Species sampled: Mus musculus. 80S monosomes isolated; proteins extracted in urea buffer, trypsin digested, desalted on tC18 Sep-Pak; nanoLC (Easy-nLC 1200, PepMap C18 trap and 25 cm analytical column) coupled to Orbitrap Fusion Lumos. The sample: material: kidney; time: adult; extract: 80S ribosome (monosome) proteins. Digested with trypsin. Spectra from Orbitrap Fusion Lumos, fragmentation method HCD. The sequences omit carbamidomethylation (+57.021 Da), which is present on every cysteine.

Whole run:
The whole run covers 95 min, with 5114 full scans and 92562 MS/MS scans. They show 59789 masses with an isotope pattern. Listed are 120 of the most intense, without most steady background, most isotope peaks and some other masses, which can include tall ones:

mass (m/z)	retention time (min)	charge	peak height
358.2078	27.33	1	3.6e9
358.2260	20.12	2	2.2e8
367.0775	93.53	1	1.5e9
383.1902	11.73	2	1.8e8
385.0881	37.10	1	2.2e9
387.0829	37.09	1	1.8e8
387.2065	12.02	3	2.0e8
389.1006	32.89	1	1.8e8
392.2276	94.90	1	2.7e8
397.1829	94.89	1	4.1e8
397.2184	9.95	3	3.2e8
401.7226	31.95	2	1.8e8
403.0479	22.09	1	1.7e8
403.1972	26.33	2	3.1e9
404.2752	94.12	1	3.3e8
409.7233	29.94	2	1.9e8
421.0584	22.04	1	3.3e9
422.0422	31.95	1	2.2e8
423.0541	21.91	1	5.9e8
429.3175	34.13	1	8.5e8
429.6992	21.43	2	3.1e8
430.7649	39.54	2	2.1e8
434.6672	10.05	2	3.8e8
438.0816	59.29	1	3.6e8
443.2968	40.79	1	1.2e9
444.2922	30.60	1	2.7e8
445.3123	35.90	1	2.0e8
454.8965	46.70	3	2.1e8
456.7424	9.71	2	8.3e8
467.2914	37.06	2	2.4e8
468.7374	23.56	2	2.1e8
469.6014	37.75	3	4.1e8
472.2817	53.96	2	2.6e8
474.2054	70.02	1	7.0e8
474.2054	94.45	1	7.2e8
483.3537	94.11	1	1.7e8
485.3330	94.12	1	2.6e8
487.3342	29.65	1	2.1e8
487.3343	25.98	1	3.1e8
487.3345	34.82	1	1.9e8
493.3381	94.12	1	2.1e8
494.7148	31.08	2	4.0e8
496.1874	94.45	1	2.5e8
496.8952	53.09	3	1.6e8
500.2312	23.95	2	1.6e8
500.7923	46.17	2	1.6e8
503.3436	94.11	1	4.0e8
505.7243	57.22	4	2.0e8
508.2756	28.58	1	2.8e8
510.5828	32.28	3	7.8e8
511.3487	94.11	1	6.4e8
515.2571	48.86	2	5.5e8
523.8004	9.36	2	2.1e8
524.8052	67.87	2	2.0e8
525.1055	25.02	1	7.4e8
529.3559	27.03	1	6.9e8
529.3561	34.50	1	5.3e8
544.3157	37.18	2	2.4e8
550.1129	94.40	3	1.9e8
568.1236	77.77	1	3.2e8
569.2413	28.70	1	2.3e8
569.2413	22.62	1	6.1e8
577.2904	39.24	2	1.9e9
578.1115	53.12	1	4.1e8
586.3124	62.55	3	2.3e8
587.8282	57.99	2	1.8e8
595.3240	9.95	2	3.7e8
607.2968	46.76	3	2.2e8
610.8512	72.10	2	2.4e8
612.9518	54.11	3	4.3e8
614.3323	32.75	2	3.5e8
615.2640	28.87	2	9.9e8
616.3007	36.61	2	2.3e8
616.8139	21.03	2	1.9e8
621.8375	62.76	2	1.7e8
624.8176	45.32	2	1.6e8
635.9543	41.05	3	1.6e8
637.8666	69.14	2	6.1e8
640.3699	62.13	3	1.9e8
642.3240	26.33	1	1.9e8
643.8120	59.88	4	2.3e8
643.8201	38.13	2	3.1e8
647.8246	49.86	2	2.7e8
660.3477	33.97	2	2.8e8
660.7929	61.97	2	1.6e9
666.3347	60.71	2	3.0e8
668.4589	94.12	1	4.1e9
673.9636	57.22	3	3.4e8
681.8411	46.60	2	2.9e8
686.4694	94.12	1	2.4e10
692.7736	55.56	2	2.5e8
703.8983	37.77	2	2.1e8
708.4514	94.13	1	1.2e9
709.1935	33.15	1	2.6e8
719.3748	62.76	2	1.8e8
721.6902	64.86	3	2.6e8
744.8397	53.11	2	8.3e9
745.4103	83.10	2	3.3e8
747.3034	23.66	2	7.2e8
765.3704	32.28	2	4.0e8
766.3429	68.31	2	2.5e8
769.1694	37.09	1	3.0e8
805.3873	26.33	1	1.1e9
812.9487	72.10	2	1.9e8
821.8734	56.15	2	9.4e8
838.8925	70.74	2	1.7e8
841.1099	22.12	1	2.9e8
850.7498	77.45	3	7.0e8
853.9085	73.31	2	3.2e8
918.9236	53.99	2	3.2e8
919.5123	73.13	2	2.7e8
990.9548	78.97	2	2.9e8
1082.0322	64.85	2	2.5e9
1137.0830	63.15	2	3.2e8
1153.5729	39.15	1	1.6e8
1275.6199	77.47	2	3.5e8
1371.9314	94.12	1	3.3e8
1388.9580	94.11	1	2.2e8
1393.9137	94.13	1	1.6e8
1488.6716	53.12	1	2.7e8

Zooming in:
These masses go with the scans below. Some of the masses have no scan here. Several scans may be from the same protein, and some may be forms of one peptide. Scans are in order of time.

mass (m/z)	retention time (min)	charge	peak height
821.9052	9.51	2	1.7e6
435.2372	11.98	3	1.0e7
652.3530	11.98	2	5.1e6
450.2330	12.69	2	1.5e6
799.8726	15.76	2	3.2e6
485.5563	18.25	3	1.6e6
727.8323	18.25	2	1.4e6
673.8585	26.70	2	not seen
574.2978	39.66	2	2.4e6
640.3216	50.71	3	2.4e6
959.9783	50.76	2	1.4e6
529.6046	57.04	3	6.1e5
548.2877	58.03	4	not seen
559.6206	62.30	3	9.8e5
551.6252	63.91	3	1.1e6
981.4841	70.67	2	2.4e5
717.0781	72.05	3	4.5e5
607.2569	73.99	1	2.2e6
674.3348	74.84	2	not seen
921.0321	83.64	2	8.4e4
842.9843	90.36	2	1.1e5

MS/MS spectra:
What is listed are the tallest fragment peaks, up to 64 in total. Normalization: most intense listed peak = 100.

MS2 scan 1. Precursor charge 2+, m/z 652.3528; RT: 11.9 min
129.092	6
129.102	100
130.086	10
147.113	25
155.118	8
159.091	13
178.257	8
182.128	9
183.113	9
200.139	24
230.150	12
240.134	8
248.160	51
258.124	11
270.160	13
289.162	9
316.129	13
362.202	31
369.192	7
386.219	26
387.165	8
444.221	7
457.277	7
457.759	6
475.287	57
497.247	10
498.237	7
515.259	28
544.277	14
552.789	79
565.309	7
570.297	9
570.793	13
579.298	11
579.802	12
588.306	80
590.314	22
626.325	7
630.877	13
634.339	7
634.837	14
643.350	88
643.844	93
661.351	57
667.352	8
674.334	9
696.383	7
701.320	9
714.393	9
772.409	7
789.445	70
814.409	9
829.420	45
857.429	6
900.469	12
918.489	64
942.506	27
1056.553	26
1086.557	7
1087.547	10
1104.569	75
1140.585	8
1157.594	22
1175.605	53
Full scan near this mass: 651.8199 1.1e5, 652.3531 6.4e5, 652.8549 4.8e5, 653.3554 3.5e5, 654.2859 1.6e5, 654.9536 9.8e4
Hits:
* KAWEKADINTK, 0.99
Fragment matches:
129.092	6	?
129.102	100	y1-H2O
130.086	10	y1-NH3
147.113	25	y1
155.118	8	?
159.091	13	imm. W
178.257	8	?
182.128	9	b2-H2O
183.113	9	b2-NH3
200.139	24	b2
230.150	12	y2-H2O
240.134	8	?
248.160	51	y2
258.124	11	internal AW
270.160	13	?
289.162	9	?
316.129	13	internal WE
362.202	31	y3
369.192	7	b3-NH3
386.219	26	b3
387.165	8	internal AWE
444.221	7	internal WEK
457.277	7	y4-H2O
457.759	6	?
475.287	57	y4
497.247	10	b4-H2O
498.237	7	b4-NH3
515.259	28	b4
544.277	14	y9-NH3(2+)
552.789	79	y9(2+)
565.309	7	?
570.297	9	b10-H2O(2+)
570.793	13	b10-NH3(2+)
579.298	11	b10(2+)
579.802	12	b10(2+) isotope
588.306	80	y10(2+)
590.314	22	y5
626.325	7	b5-NH3
630.877	13	?
634.339	7	?
634.837	14	?
643.350	88	b5
643.844	93	p-NH3(2+)
661.351	57	y6
667.352	8	?
674.334	9	?
696.383	7	b6-H2O
701.320	9	?
714.393	9	b6
772.409	7	?
789.445	70	y7
814.409	9	?
829.420	45	b7
857.429	6	?
900.469	12	?
918.489	64	y8
942.506	27	b8
1056.553	26	b9
1086.557	7	y9-H2O
1087.547	10	y9-NH3
1104.569	75	y9
1140.585	8	?
1157.594	22	b10
1175.605	53	y10

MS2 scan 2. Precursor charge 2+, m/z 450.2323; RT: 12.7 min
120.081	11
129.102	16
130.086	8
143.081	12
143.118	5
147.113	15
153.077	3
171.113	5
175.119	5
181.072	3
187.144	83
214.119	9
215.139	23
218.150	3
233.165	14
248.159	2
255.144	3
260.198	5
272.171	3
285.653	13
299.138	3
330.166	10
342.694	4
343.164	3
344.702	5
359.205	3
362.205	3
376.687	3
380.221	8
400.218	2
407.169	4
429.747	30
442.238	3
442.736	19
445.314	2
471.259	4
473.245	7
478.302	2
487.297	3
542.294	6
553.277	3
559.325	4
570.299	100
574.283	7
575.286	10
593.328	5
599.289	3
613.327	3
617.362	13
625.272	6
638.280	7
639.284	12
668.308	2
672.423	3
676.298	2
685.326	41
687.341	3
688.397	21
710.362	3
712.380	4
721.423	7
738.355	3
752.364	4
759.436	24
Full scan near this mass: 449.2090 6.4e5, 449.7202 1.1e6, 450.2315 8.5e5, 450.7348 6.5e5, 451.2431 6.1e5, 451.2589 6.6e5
Hits:
* TLDPNSPR, 0.99
Fragment matches:
120.081	11	?
129.102	16	?
130.086	8	?
143.081	12	?
143.118	5	?
147.113	15	?
153.077	3	?
171.113	5	?
175.119	5	y1
181.072	3	?
187.144	83	a2
214.119	9	?
215.139	23	b2
218.150	3	?
233.165	14	?
248.159	2	?
255.144	3	y2-NH3
260.198	5	?
272.171	3	y2
285.653	13	y5(2+)
299.138	3	?
330.166	10	b3
342.694	4	?
343.164	3	y6(2+)
344.702	5	?
359.205	3	y3
362.205	3	?
376.687	3	?
380.221	8	?
400.218	2	?
407.169	4	?
429.747	30	?
442.238	3	?
442.736	19	?
445.314	2	?
471.259	4	?
473.245	7	y4
478.302	2	?
487.297	3	?
542.294	6	?
553.277	3	y5-NH3
559.325	4	?
570.299	100	y5
574.283	7	?
575.286	10	?
593.328	5	?
599.289	3	?
613.327	3	?
617.362	13	?
625.272	6	?
638.280	7	?
639.284	12	?
668.308	2	?
672.423	3	?
676.298	2	?
685.326	41	y6
687.341	3	?
688.397	21	?
710.362	3	?
712.380	4	?
721.423	7	?
738.355	3	?
752.364	4	?
759.436	24	?

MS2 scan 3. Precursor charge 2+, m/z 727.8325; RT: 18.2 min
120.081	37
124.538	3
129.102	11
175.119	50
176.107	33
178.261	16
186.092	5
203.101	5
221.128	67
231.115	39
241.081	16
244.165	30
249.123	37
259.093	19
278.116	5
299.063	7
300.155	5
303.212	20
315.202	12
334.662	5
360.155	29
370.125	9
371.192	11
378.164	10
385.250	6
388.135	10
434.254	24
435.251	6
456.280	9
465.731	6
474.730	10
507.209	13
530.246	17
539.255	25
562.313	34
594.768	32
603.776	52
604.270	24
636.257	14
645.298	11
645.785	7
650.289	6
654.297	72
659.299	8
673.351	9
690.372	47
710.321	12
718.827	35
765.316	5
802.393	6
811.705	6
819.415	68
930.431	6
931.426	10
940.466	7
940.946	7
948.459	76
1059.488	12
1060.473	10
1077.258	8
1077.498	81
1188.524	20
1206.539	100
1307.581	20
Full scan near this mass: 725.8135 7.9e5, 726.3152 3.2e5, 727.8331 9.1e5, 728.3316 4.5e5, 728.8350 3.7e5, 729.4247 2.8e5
Hits:
* FTEEEEQQMKR, 0.99
Fragment matches:
120.081	37	imm. F
124.538	3	?
129.102	11	?
175.119	50	y1
176.107	33	?
178.261	16	?
186.092	5	?
203.101	5	?
221.128	67	a2
231.115	39	b2-H2O
241.081	16	internal EE-H2O
244.165	30	?
249.123	37	b2
259.093	19	internal EE
278.116	5	?
299.063	7	?
300.155	5	?
303.212	20	y2
315.202	12	?
334.662	5	?
360.155	29	b3-H2O
370.125	9	internal EEE-H2O
371.192	11	?
378.164	10	b3
385.250	6	?
388.135	10	internal EEE
434.254	24	y3
435.251	6	?
456.280	9	?
465.731	6	y7-H2O(2+)
474.730	10	y7(2+)
507.209	13	b4
530.246	17	y8-H2O(2+)
539.255	25	y8(2+)
562.313	34	y4
594.768	32	y9-H2O(2+)
603.776	52	y9(2+)
604.270	24	?
636.257	14	b5
645.298	11	y10-H2O(2+)
645.785	7	y10-NH3(2+)
650.289	6	?
654.297	72	y10(2+)
659.299	8	?
673.351	9	y5-NH3
690.372	47	y5
710.321	12	?
718.827	35	p-H2O(2+)
765.316	5	?
802.393	6	y6-NH3
811.705	6	?
819.415	68	y6
930.431	6	?
931.426	10	y7-NH3
940.466	7	?
940.946	7	?
948.459	76	y7
1059.488	12	y8-H2O
1060.473	10	y8-NH3
1077.258	8	?
1077.498	81	y8
1188.524	20	y9-H2O
1206.539	100	y9
1307.581	20	y10

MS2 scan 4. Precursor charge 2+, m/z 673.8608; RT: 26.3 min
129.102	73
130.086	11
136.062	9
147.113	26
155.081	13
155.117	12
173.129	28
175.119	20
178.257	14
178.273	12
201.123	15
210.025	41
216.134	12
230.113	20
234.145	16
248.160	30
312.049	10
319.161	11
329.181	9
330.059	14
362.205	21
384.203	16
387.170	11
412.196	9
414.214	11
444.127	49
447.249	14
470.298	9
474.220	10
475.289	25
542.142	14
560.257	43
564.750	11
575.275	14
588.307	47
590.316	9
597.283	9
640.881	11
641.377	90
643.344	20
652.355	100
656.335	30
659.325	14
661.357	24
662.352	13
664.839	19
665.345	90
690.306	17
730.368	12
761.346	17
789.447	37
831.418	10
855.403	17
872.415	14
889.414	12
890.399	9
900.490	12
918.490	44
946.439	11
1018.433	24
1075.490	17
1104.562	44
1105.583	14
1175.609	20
Compared with scan 1, this peptide measures about 43.02 Da heavier. The peaks in common include that scan's y4, y5, y6, y7, y8, y9, y10 and y10(2+).
Hits:
* K(+43.01)AWEKADINTK, 0.50
* (+43.01)-KAWEKADINTK, 0.40
These differ only in where the modification sits.
Fragment matches (best match):
129.102	73	y1-H2O
130.086	11	y1-NH3
136.062	9	?
147.113	26	y1
155.081	13	?
155.117	12	?
173.129	28	?
175.119	20	?
178.257	14	?
178.273	12	?
201.123	15	?
210.025	41	?
216.134	12	?
230.113	20	?
234.145	16	?
248.160	30	y2
312.049	10	?
319.161	11	?
329.181	9	internal EKA
330.059	14	?
362.205	21	y3
384.203	16	?
387.170	11	internal AWE
412.196	9	b3-NH3
414.214	11	?
444.127	49	?
447.249	14	?
470.298	9	?
474.220	10	?
475.289	25	y4
542.142	14	?
560.257	43	?
564.750	11	?
575.275	14	?
588.307	47	y10(2+)
590.316	9	y5
597.283	9	?
640.881	11	?
641.377	90	?
643.344	20	y6-H2O
652.355	100	?
656.335	30	?
659.325	14	?
661.357	24	y6
662.352	13	?
664.839	19	?
665.345	90	p-NH3(2+)
690.306	17	?
730.368	12	?
761.346	17	?
789.447	37	y7
831.418	10	?
855.403	17	b7-NH3
872.415	14	?
889.414	12	?
890.399	9	?
900.490	12	y8-H2O
918.490	44	y8
946.439	11	?
1018.433	24	?
1075.490	17	?
1104.562	44	y9
1105.583	14	?
1175.609	20	y10

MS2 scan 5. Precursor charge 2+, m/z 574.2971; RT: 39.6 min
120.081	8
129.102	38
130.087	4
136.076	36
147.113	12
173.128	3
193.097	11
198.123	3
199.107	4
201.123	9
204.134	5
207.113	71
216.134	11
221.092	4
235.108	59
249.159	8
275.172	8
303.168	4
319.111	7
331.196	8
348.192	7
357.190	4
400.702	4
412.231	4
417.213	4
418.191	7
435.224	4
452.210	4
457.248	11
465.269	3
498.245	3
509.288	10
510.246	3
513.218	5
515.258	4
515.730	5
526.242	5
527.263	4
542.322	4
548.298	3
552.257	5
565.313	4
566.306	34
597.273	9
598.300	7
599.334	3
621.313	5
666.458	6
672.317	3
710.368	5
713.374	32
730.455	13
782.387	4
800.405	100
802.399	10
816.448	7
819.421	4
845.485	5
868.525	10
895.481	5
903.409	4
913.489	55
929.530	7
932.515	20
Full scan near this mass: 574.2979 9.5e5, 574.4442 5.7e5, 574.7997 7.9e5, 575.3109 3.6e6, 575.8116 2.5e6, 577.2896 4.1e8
Hits:
* AYISFGPHAGK, 0.99
Fragment matches:
120.081	8	imm. F
129.102	38	y1-H2O
130.087	4	y1-NH3
136.076	36	imm. Y
147.113	12	y1
173.128	3	internal IS-CO
193.097	11	?
198.123	3	?
199.107	4	?
201.123	9	internal IS
204.134	5	y2
207.113	71	a2
216.134	11	?
221.092	4	?
235.108	59	b2
249.159	8	?
275.172	8	y3
303.168	4	?
319.111	7	?
331.196	8	?
348.192	7	b3
357.190	4	y7(2+)
400.702	4	y8(2+)
412.231	4	y4
417.213	4	b4-H2O
418.191	7	?
435.224	4	b4
452.210	4	?
457.248	11	y9(2+)
465.269	3	?
498.245	3	?
509.288	10	y5
510.246	3	?
513.218	5	?
515.258	4	?
515.730	5	?
526.242	5	?
527.263	4	?
542.322	4	?
548.298	3	?
552.257	5	?
565.313	4	?
566.306	34	y6
597.273	9	?
598.300	7	?
599.334	3	?
621.313	5	?
666.458	6	?
672.317	3	?
710.368	5	?
713.374	32	y7
730.455	13	?
782.387	4	y8-H2O
800.405	100	y8
802.399	10	?
816.448	7	?
819.421	4	?
845.485	5	?
868.525	10	?
895.481	5	y9-H2O
903.409	4	?
913.489	55	y9
929.530	7	?
932.515	20	?

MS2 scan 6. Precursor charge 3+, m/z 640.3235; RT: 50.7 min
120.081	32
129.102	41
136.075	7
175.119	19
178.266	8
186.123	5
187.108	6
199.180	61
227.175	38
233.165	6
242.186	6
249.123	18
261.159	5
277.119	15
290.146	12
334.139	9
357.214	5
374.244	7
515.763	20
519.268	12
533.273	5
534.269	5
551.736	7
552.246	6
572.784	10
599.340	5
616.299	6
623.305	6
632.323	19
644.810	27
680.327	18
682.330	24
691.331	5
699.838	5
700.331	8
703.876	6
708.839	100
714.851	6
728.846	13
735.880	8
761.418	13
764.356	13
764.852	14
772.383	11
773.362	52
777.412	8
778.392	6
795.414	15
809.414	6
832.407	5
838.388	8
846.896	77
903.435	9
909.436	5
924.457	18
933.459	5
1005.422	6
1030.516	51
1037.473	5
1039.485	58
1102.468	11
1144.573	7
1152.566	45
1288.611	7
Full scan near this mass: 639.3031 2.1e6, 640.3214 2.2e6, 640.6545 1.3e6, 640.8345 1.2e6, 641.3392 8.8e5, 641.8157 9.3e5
Hits:
* LLFEGAGSNPGDKTLEDR, 0.99
Fragment matches:
120.081	32	imm. F
129.102	41	?
136.075	7	?
175.119	19	y1
178.266	8	?
186.123	5	?
187.108	6	?
199.180	61	a2
227.175	38	b2
233.165	6	internal LF-CO
242.186	6	?
249.123	18	internal FE-CO
261.159	5	internal LF
277.119	15	internal FE
290.146	12	y2
334.139	9	internal FEG
357.214	5	?
374.244	7	b3
515.763	20	y9(2+)
519.268	12	?
533.273	5	?
534.269	5	?
551.736	7	?
552.246	6	?
572.784	10	y10(2+)
599.340	5	?
616.299	6	y11(2+)
623.305	6	?
632.323	19	?
644.810	27	y12(2+)
680.327	18	y13(2+)
682.330	24	?
691.331	5	?
699.838	5	y14-H2O(2+)
700.331	8	y14-NH3(2+)
703.876	6	?
708.839	100	y14(2+)
714.851	6	?
728.846	13	?
735.880	8	?
761.418	13	y6
764.356	13	y15-H2O(2+)
764.852	14	y15-NH3(2+)
772.383	11	?
773.362	52	y15(2+)
777.412	8	?
778.392	6	?
795.414	15	?
809.414	6	?
832.407	5	?
838.388	8	y16-NH3(2+)
846.896	77	y16(2+)
903.435	9	y17(2+)
909.436	5	?
924.457	18	?
933.459	5	y8
1005.422	6	?
1030.516	51	y9
1037.473	5	?
1039.485	58	?
1102.468	11	?
1144.573	7	?
1152.566	45	?
1288.611	7	y12

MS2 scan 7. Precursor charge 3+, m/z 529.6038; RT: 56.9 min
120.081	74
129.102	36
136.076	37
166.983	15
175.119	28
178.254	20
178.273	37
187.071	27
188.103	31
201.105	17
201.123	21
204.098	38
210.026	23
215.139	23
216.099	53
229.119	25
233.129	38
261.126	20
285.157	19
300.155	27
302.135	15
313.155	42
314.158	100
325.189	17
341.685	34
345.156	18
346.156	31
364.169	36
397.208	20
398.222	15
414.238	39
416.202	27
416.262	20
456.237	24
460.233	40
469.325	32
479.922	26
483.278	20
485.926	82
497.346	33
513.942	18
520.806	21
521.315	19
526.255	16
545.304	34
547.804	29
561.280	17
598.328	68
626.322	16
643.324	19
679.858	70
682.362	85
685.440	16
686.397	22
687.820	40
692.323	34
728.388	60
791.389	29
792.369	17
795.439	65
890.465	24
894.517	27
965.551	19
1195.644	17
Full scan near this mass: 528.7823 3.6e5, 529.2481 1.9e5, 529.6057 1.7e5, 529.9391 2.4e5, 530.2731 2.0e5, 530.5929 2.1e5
Hits:
* MPYTEAVIHEIQR, 0.99
Fragment matches:
120.081	74	?
129.102	36	?
136.076	37	imm. Y
166.983	15	?
175.119	28	y1
178.254	20	?
178.273	37	?
187.071	27	?
188.103	31	?
201.105	17	a2
201.123	21	?
204.098	38	?
210.026	23	?
215.139	23	?
216.099	53	?
229.119	25	?
233.129	38	?
261.126	20	?
285.157	19	?
300.155	27	internal EAV
302.135	15	internal TEA
313.155	42	?
314.158	100	?
325.189	17	?
341.685	34	y5(2+)
345.156	18	?
346.156	31	?
364.169	36	a3
397.208	20	?
398.222	15	y6(2+)
414.238	39	?
416.202	27	?
416.262	20	y3
456.237	24	?
460.233	40	?
469.325	32	?
479.922	26	?
483.278	20	y8(2+)
485.926	82	y12(3+)
497.346	33	?
513.942	18	?
520.806	21	?
521.315	19	?
526.255	16	?
545.304	34	y4
547.804	29	y9(2+)
561.280	17	?
598.328	68	y10(2+)
626.322	16	?
643.324	19	?
679.858	70	y11(2+)
682.362	85	y5
685.440	16	?
686.397	22	?
687.820	40	?
692.323	34	?
728.388	60	y12(2+)
791.389	29	?
792.369	17	b7
795.439	65	y6
890.465	24	?
894.517	27	y7
965.551	19	y8
1195.644	17	y10

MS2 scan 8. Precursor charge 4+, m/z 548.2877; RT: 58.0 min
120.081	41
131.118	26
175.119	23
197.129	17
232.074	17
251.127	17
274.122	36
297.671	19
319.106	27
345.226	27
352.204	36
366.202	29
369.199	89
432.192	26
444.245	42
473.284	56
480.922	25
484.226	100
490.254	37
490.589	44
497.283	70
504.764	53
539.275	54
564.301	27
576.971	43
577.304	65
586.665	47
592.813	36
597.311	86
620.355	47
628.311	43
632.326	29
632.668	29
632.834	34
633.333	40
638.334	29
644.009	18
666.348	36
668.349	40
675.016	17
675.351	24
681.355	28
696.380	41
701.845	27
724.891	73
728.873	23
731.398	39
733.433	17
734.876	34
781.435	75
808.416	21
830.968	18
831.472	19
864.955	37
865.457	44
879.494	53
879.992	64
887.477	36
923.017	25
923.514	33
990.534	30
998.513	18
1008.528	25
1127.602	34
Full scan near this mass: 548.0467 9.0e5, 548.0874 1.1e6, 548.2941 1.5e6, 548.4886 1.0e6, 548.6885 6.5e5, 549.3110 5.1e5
Hits:
* LCASPVLLAHHEQLFQVAR at M+1, 0.90
Fragment matches:
120.081	41	imm. F
131.118	26	?
175.119	23	y1
197.129	17	?
232.074	17	?
251.127	17	?
274.122	36	b2
297.671	19	?
319.106	27	internal CAS
345.226	27	y3
352.204	36	?
366.202	29	?
369.199	89	?
432.192	26	b4
444.245	42	?
473.284	56	y4
480.922	25	?
484.226	100	?
490.254	37	?
490.589	44	?
497.283	70	?
504.764	53	?
539.275	54	?
564.301	27	y9(2+)
576.971	43	?
577.304	65	?
586.665	47	y15(3+)
592.813	36	?
597.311	86	?
620.355	47	y5
628.311	43	b6
632.326	29	?
632.668	29	?
632.834	34	y10(2+)
633.333	40	y10(2+) isotope
638.334	29	?
644.009	18	?
666.348	36	?
668.349	40	y11(2+)
675.016	17	?
675.351	24	?
681.355	28	?
696.380	41	?
701.845	27	?
724.891	73	y12(2+)
728.873	23	b13(2+)
731.398	39	?
733.433	17	y6
734.876	34	?
781.435	75	y13(2+)
808.416	21	?
830.968	18	y14(2+)
831.472	19	y14(2+) isotope
864.955	37	?
865.457	44	?
879.494	53	y15(2+)
879.992	64	y15(2+) isotope
887.477	36	?
923.017	25	y16(2+)
923.514	33	y16(2+) isotope
990.534	30	y8
998.513	18	?
1008.528	25	?
1127.602	34	y9

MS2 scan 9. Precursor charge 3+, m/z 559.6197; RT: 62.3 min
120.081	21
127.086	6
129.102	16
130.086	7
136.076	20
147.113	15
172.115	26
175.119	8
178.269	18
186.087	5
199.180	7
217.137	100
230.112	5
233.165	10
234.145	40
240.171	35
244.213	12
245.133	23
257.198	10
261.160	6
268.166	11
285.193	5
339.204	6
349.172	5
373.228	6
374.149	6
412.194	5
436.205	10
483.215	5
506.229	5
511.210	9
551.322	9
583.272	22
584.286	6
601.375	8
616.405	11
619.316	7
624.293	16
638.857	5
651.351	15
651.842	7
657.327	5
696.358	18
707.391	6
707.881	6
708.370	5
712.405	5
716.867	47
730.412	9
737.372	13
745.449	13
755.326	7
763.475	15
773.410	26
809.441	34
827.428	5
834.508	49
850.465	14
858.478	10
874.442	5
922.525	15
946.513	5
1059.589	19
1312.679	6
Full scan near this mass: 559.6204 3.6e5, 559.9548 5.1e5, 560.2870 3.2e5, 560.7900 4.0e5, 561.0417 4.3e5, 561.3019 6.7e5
Hits:
* MLMNQHILIFSDSK, 0.99
Fragment matches:
120.081	21	imm. F
127.086	6	?
129.102	16	y1-H2O
130.086	7	y1-NH3
136.076	20	?
147.113	15	y1
172.115	26	?
175.119	8	?
178.269	18	?
186.087	5	?
199.180	7	?
217.137	100	a2
230.112	5	?
233.165	10	internal IF-CO
234.145	40	y2
240.171	35	?
244.213	12	?
245.133	23	b2
257.198	10	?
261.160	6	internal IF
268.166	11	?
285.193	5	?
339.204	6	?
349.172	5	y3
373.228	6	?
374.149	6	internal MNQ
412.194	5	?
436.205	10	y4
483.215	5	?
506.229	5	?
511.210	9	internal MNQH
551.322	9	?
583.272	22	y5
584.286	6	?
601.375	8	?
616.405	11	?
619.316	7	?
624.293	16	?
638.857	5	?
651.351	15	y11(2+)
651.842	7	?
657.327	5	?
696.358	18	y6
707.391	6	?
707.881	6	?
708.370	5	?
712.405	5	?
716.867	47	y12(2+)
730.412	9	?
737.372	13	?
745.449	13	?
755.326	7	?
763.475	15	?
773.410	26	y13(2+)
809.441	34	y7
827.428	5	?
834.508	49	?
850.465	14	?
858.478	10	?
874.442	5	?
922.525	15	y8
946.513	5	?
1059.589	19	y9
1312.679	6	?

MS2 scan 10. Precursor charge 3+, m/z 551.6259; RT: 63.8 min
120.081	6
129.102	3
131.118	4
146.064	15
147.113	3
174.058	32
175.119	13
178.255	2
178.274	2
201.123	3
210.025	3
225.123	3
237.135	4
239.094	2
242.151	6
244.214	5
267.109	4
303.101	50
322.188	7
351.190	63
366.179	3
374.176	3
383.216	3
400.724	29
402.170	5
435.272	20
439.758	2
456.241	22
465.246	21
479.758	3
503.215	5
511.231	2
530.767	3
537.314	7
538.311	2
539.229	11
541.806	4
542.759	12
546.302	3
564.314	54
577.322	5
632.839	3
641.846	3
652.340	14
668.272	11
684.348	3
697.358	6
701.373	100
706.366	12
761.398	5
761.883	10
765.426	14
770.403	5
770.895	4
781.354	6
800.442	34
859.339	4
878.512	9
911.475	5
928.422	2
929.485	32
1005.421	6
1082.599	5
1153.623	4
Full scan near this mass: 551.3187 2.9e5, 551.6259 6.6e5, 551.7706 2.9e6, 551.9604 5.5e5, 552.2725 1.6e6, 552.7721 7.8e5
Hits:
* IQEEAGFLIDSFRK, 0.99
Fragment matches:
120.081	6	imm. F
129.102	3	y1-H2O
131.118	4	?
146.064	15	?
147.113	3	y1
174.058	32	?
175.119	13	?
178.255	2	?
178.274	2	?
201.123	3	?
210.025	3	?
225.123	3	b2-NH3
237.135	4	?
239.094	2	?
242.151	6	b2
244.214	5	?
267.109	4	?
303.101	50	?
322.188	7	?
351.190	63	?
366.179	3	?
374.176	3	?
383.216	3	y6(2+)
400.724	29	?
402.170	5	?
435.272	20	?
439.758	2	y7(2+)
456.241	22	?
465.246	21	?
479.758	3	?
503.215	5	?
511.231	2	?
530.767	3	?
537.314	7	y4
538.311	2	?
539.229	11	?
541.806	4	y9(2+)
542.759	12	?
546.302	3	?
564.314	54	?
577.322	5	y10(2+)
632.839	3	y11-H2O(2+)
641.846	3	y11(2+)
652.340	14	y5
668.272	11	?
684.348	3	?
697.358	6	y12-H2O(2+)
701.373	100	?
706.366	12	y12(2+)
761.398	5	?
761.883	10	y13-NH3(2+)
765.426	14	y6
770.403	5	y13(2+)
770.895	4	?
781.354	6	?
800.442	34	?
859.339	4	?
878.512	9	y7
911.475	5	?
928.422	2	?
929.485	32	?
1005.421	6	?
1082.599	5	y9
1153.623	4	y10

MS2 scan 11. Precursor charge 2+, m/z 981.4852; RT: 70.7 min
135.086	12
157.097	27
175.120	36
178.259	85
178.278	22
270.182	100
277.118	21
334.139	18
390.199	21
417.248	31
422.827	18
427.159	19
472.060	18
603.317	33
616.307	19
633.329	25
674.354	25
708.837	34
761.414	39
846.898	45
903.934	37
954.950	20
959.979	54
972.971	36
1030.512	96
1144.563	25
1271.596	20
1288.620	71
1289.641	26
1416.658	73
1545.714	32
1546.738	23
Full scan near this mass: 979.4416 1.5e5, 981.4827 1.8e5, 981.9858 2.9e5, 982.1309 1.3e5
Relative to scan 6, the neutral mass is about 43.01 Da heavier. Recurring here: that scan's y1, y6, y9, y11(2+), y12, y14(2+) and y16(2+). Shifted by that mass: that scan's b2 to 270.182, b3 to 417.248.
Hits:
* (+43.01)-LLFEGAGSNPGDKTLEDR, 0.90
Fragment matches:
135.086	12	?
157.097	27	b1
175.120	36	y1
178.259	85	?
178.278	22	?
270.182	100	b2
277.118	21	internal FE
334.139	18	internal FEG
390.199	21	?
417.248	31	b3
422.827	18	?
427.159	19	?
472.060	18	?
603.317	33	b5
616.307	19	y11(2+)
633.329	25	y5
674.354	25	b6
708.837	34	y14(2+)
761.414	39	y6
846.898	45	y16(2+)
903.934	37	?
954.950	20	?
959.979	54	?
972.971	36	p-NH3(2+)
1030.512	96	y9
1144.563	25	y10
1271.596	20	y12-NH3
1288.620	71	y12
1289.641	26	?
1416.658	73	y14
1545.714	32	y15
1546.738	23	?

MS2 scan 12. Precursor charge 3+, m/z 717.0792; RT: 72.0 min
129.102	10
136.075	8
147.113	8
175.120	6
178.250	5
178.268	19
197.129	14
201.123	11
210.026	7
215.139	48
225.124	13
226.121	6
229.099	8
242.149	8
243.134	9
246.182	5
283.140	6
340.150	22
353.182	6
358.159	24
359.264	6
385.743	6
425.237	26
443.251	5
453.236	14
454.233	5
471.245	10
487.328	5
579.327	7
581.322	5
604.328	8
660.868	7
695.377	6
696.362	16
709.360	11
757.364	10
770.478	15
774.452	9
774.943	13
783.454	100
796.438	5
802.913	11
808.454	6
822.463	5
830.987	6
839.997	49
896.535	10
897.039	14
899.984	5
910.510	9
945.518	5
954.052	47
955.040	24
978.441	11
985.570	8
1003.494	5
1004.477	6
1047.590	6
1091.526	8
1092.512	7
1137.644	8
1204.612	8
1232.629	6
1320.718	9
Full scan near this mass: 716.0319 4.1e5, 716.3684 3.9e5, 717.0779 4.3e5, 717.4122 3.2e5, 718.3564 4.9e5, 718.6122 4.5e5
Hits:
* EIDILPDRLVNTPSVQLVK, 0.99
Fragment matches:
129.102	10	y1-H2O
136.075	8	?
147.113	8	y1
175.120	6	?
178.250	5	?
178.268	19	?
197.129	14	?
201.123	11	?
210.026	7	?
215.139	48	a2
225.124	13	b2-H2O
226.121	6	?
229.099	8	?
242.149	8	internal QL
243.134	9	b2
246.182	5	y2
283.140	6	?
340.150	22	b3-H2O
353.182	6	?
358.159	24	b3
359.264	6	y3
385.743	6	y7(2+)
425.237	26	?
443.251	5	a4
453.236	14	b4-H2O
454.233	5	?
471.245	10	b4
487.328	5	y4
579.327	7	?
581.322	5	?
604.328	8	?
660.868	7	?
695.377	6	?
696.362	16	?
709.360	11	?
757.364	10	?
770.478	15	y7
774.452	9	y14-H2O(2+)
774.943	13	y14-NH3(2+)
783.454	100	y14(2+)
796.438	5	?
802.913	11	?
808.454	6	?
822.463	5	?
830.987	6	y15-H2O(2+)
839.997	49	y15(2+)
896.535	10	y16(2+)
897.039	14	y16(2+) isotope
899.984	5	?
910.510	9	?
945.518	5	?
954.052	47	y17(2+)
955.040	24	?
978.441	11	?
985.570	8	y9
1003.494	5	?
1004.477	6	?
1047.590	6	b9-H2O
1091.526	8	?
1092.512	7	?
1137.644	8	?
1204.612	8	?
1232.629	6	?
1320.718	9	?

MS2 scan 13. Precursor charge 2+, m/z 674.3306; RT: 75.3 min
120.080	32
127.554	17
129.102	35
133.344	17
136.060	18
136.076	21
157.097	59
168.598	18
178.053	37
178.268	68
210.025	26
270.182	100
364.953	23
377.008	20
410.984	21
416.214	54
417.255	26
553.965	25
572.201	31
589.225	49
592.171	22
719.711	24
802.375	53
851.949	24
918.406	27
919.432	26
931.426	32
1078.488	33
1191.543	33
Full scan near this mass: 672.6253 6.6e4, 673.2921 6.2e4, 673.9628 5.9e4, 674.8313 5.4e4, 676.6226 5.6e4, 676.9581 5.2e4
Hits:
* (+43.01)-LLFEGAGSNPGDK, 0.40
* something else, 0.60
Fragment matches:
120.080	32	imm. F
127.554	17	?
129.102	35	a1
133.344	17	?
136.060	18	?
136.076	21	?
157.097	59	b1
168.598	18	?
178.053	37	?
178.268	68	?
210.025	26	?
270.182	100	b2
364.953	23	?
377.008	20	?
410.984	21	?
416.214	54	y4
417.255	26	b3
553.965	25	?
572.201	31	?
589.225	49	?
592.171	22	?
719.711	24	?
802.375	53	y9
851.949	24	?
918.406	27	?
919.432	26	?
931.426	32	y10
1078.488	33	y11
1191.543	33	y12

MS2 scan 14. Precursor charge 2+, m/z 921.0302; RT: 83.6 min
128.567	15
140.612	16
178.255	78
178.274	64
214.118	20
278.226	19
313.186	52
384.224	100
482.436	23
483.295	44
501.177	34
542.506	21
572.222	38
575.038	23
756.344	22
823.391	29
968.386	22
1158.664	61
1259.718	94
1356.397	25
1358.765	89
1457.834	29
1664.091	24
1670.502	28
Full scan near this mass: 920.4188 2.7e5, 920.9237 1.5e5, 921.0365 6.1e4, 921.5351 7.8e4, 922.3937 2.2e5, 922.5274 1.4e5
Hits:
* (+43.01)-GLVAVVTGGASGLGLATAKR, 0.35
* something else, 0.65
Fragment matches:
128.567	15	?
140.612	16	?
178.255	78	?
178.274	64	?
214.118	20	b2
278.226	19	?
313.186	52	b3
384.224	100	b4
482.436	23	?
483.295	44	b5
501.177	34	?
542.506	21	?
572.222	38	?
575.038	23	?
756.344	22	?
823.391	29	?
968.386	22	?
1158.664	61	y13
1259.718	94	y14
1356.397	25	?
1358.765	89	y15
1457.834	29	y16
1664.091	24	?
1670.502	28	?

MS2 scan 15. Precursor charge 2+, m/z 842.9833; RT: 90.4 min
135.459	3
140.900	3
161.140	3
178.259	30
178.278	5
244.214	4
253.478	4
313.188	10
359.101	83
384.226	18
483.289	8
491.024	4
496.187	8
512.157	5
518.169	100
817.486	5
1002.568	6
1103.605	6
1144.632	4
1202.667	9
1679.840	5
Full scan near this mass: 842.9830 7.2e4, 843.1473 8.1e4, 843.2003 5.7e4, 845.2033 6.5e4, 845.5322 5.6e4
Hits:
* (+43.01)-GLVAVVTGGASGLGLATAK, 0.35
* something else, 0.65
Fragment matches:
135.459	3	?
140.900	3	?
161.140	3	?
178.259	30	?
178.278	5	?
244.214	4	?
253.478	4	?
313.188	10	b3
359.101	83	?
384.226	18	b4
483.289	8	b5
491.024	4	?
496.187	8	?
512.157	5	?
518.169	100	?
817.486	5	y9
1002.568	6	y12
1103.605	6	y13
1144.632	4	?
1202.667	9	y14
1679.840	5	?

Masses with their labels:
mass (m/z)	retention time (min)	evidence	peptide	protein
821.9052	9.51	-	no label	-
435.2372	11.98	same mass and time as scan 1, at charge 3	KAWEKADINTK	Rpl14
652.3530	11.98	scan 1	KAWEKADINTK	Rpl14
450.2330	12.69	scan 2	TLDPNSPR	Cyp2a4 (or a close relative)
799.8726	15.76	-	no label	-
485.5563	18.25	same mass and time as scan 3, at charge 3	FTEEEEQQMKR	Prodh
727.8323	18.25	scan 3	FTEEEEQQMKR	Prodh
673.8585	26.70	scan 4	K(+43.01)AWEKADINTK (site uncertain)	Rpl14
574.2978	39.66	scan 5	AYISFGPHAGK	Rpl14
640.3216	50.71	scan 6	LLFEGAGSNPGDKTLEDR	Atp6v0d1
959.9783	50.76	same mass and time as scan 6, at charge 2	LLFEGAGSNPGDKTLEDR	Atp6v0d1
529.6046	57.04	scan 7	MPYTEAVIHEIQR	Cyp2a4 (or a close relative)
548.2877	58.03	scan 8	LCASPVLLAHHEQLFQVAR at M+1	Prodh
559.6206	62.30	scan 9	MLMNQHILIFSDSK	Pdk4
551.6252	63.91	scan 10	IQEEAGFLIDSFRK	Cyp2a4 (or a close relative)
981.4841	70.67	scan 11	(+43.01)-LLFEGAGSNPGDKTLEDR	Atp6v0d1
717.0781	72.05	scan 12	EIDILPDRLVNTPSVQLVK	Pdk4
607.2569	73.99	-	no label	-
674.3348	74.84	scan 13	(+43.01)-LLFEGAGSNPGDK (only a guess)	Atp6v0d1, if the peptide is right
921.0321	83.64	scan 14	(+43.01)-GLVAVVTGGASGLGLATAKR (only a guess)	Hsd17b10, if the peptide is right
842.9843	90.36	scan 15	(+43.01)-GLVAVVTGGASGLGLATAK (only a guess)	Hsd17b10, if the peptide is right

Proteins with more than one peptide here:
- Scans 1, 4 and 5: 2 peptides of Large ribosomal subunit protein eL14 (Rpl14, Q9CR57). These scans cover residues 13-23 and 75-85 of its 217 residues.
- Scans 2, 7 and 10: 3 peptides of Cytochrome P450 2A4 (Cyp2a4, P15392). These scans cover residues 149-162, 258-265 and 349-361 of its 494 residues. Each could also come from a close relative.
- Scans 3 and 8: 2 peptides of Proline dehydrogenase 1, mitochondrial (Prodh, Q9WU79). These scans cover residues 78-96 and 347-357 of its 599 residues.
- Scans 9 and 12: 2 peptides of [Pyruvate dehydrogenase (acetyl-transferring)] kinase isozyme 4, mitochondrial (Pdk4, O70571). These scans cover residues 71-89 and 171-184 of its 412 residues.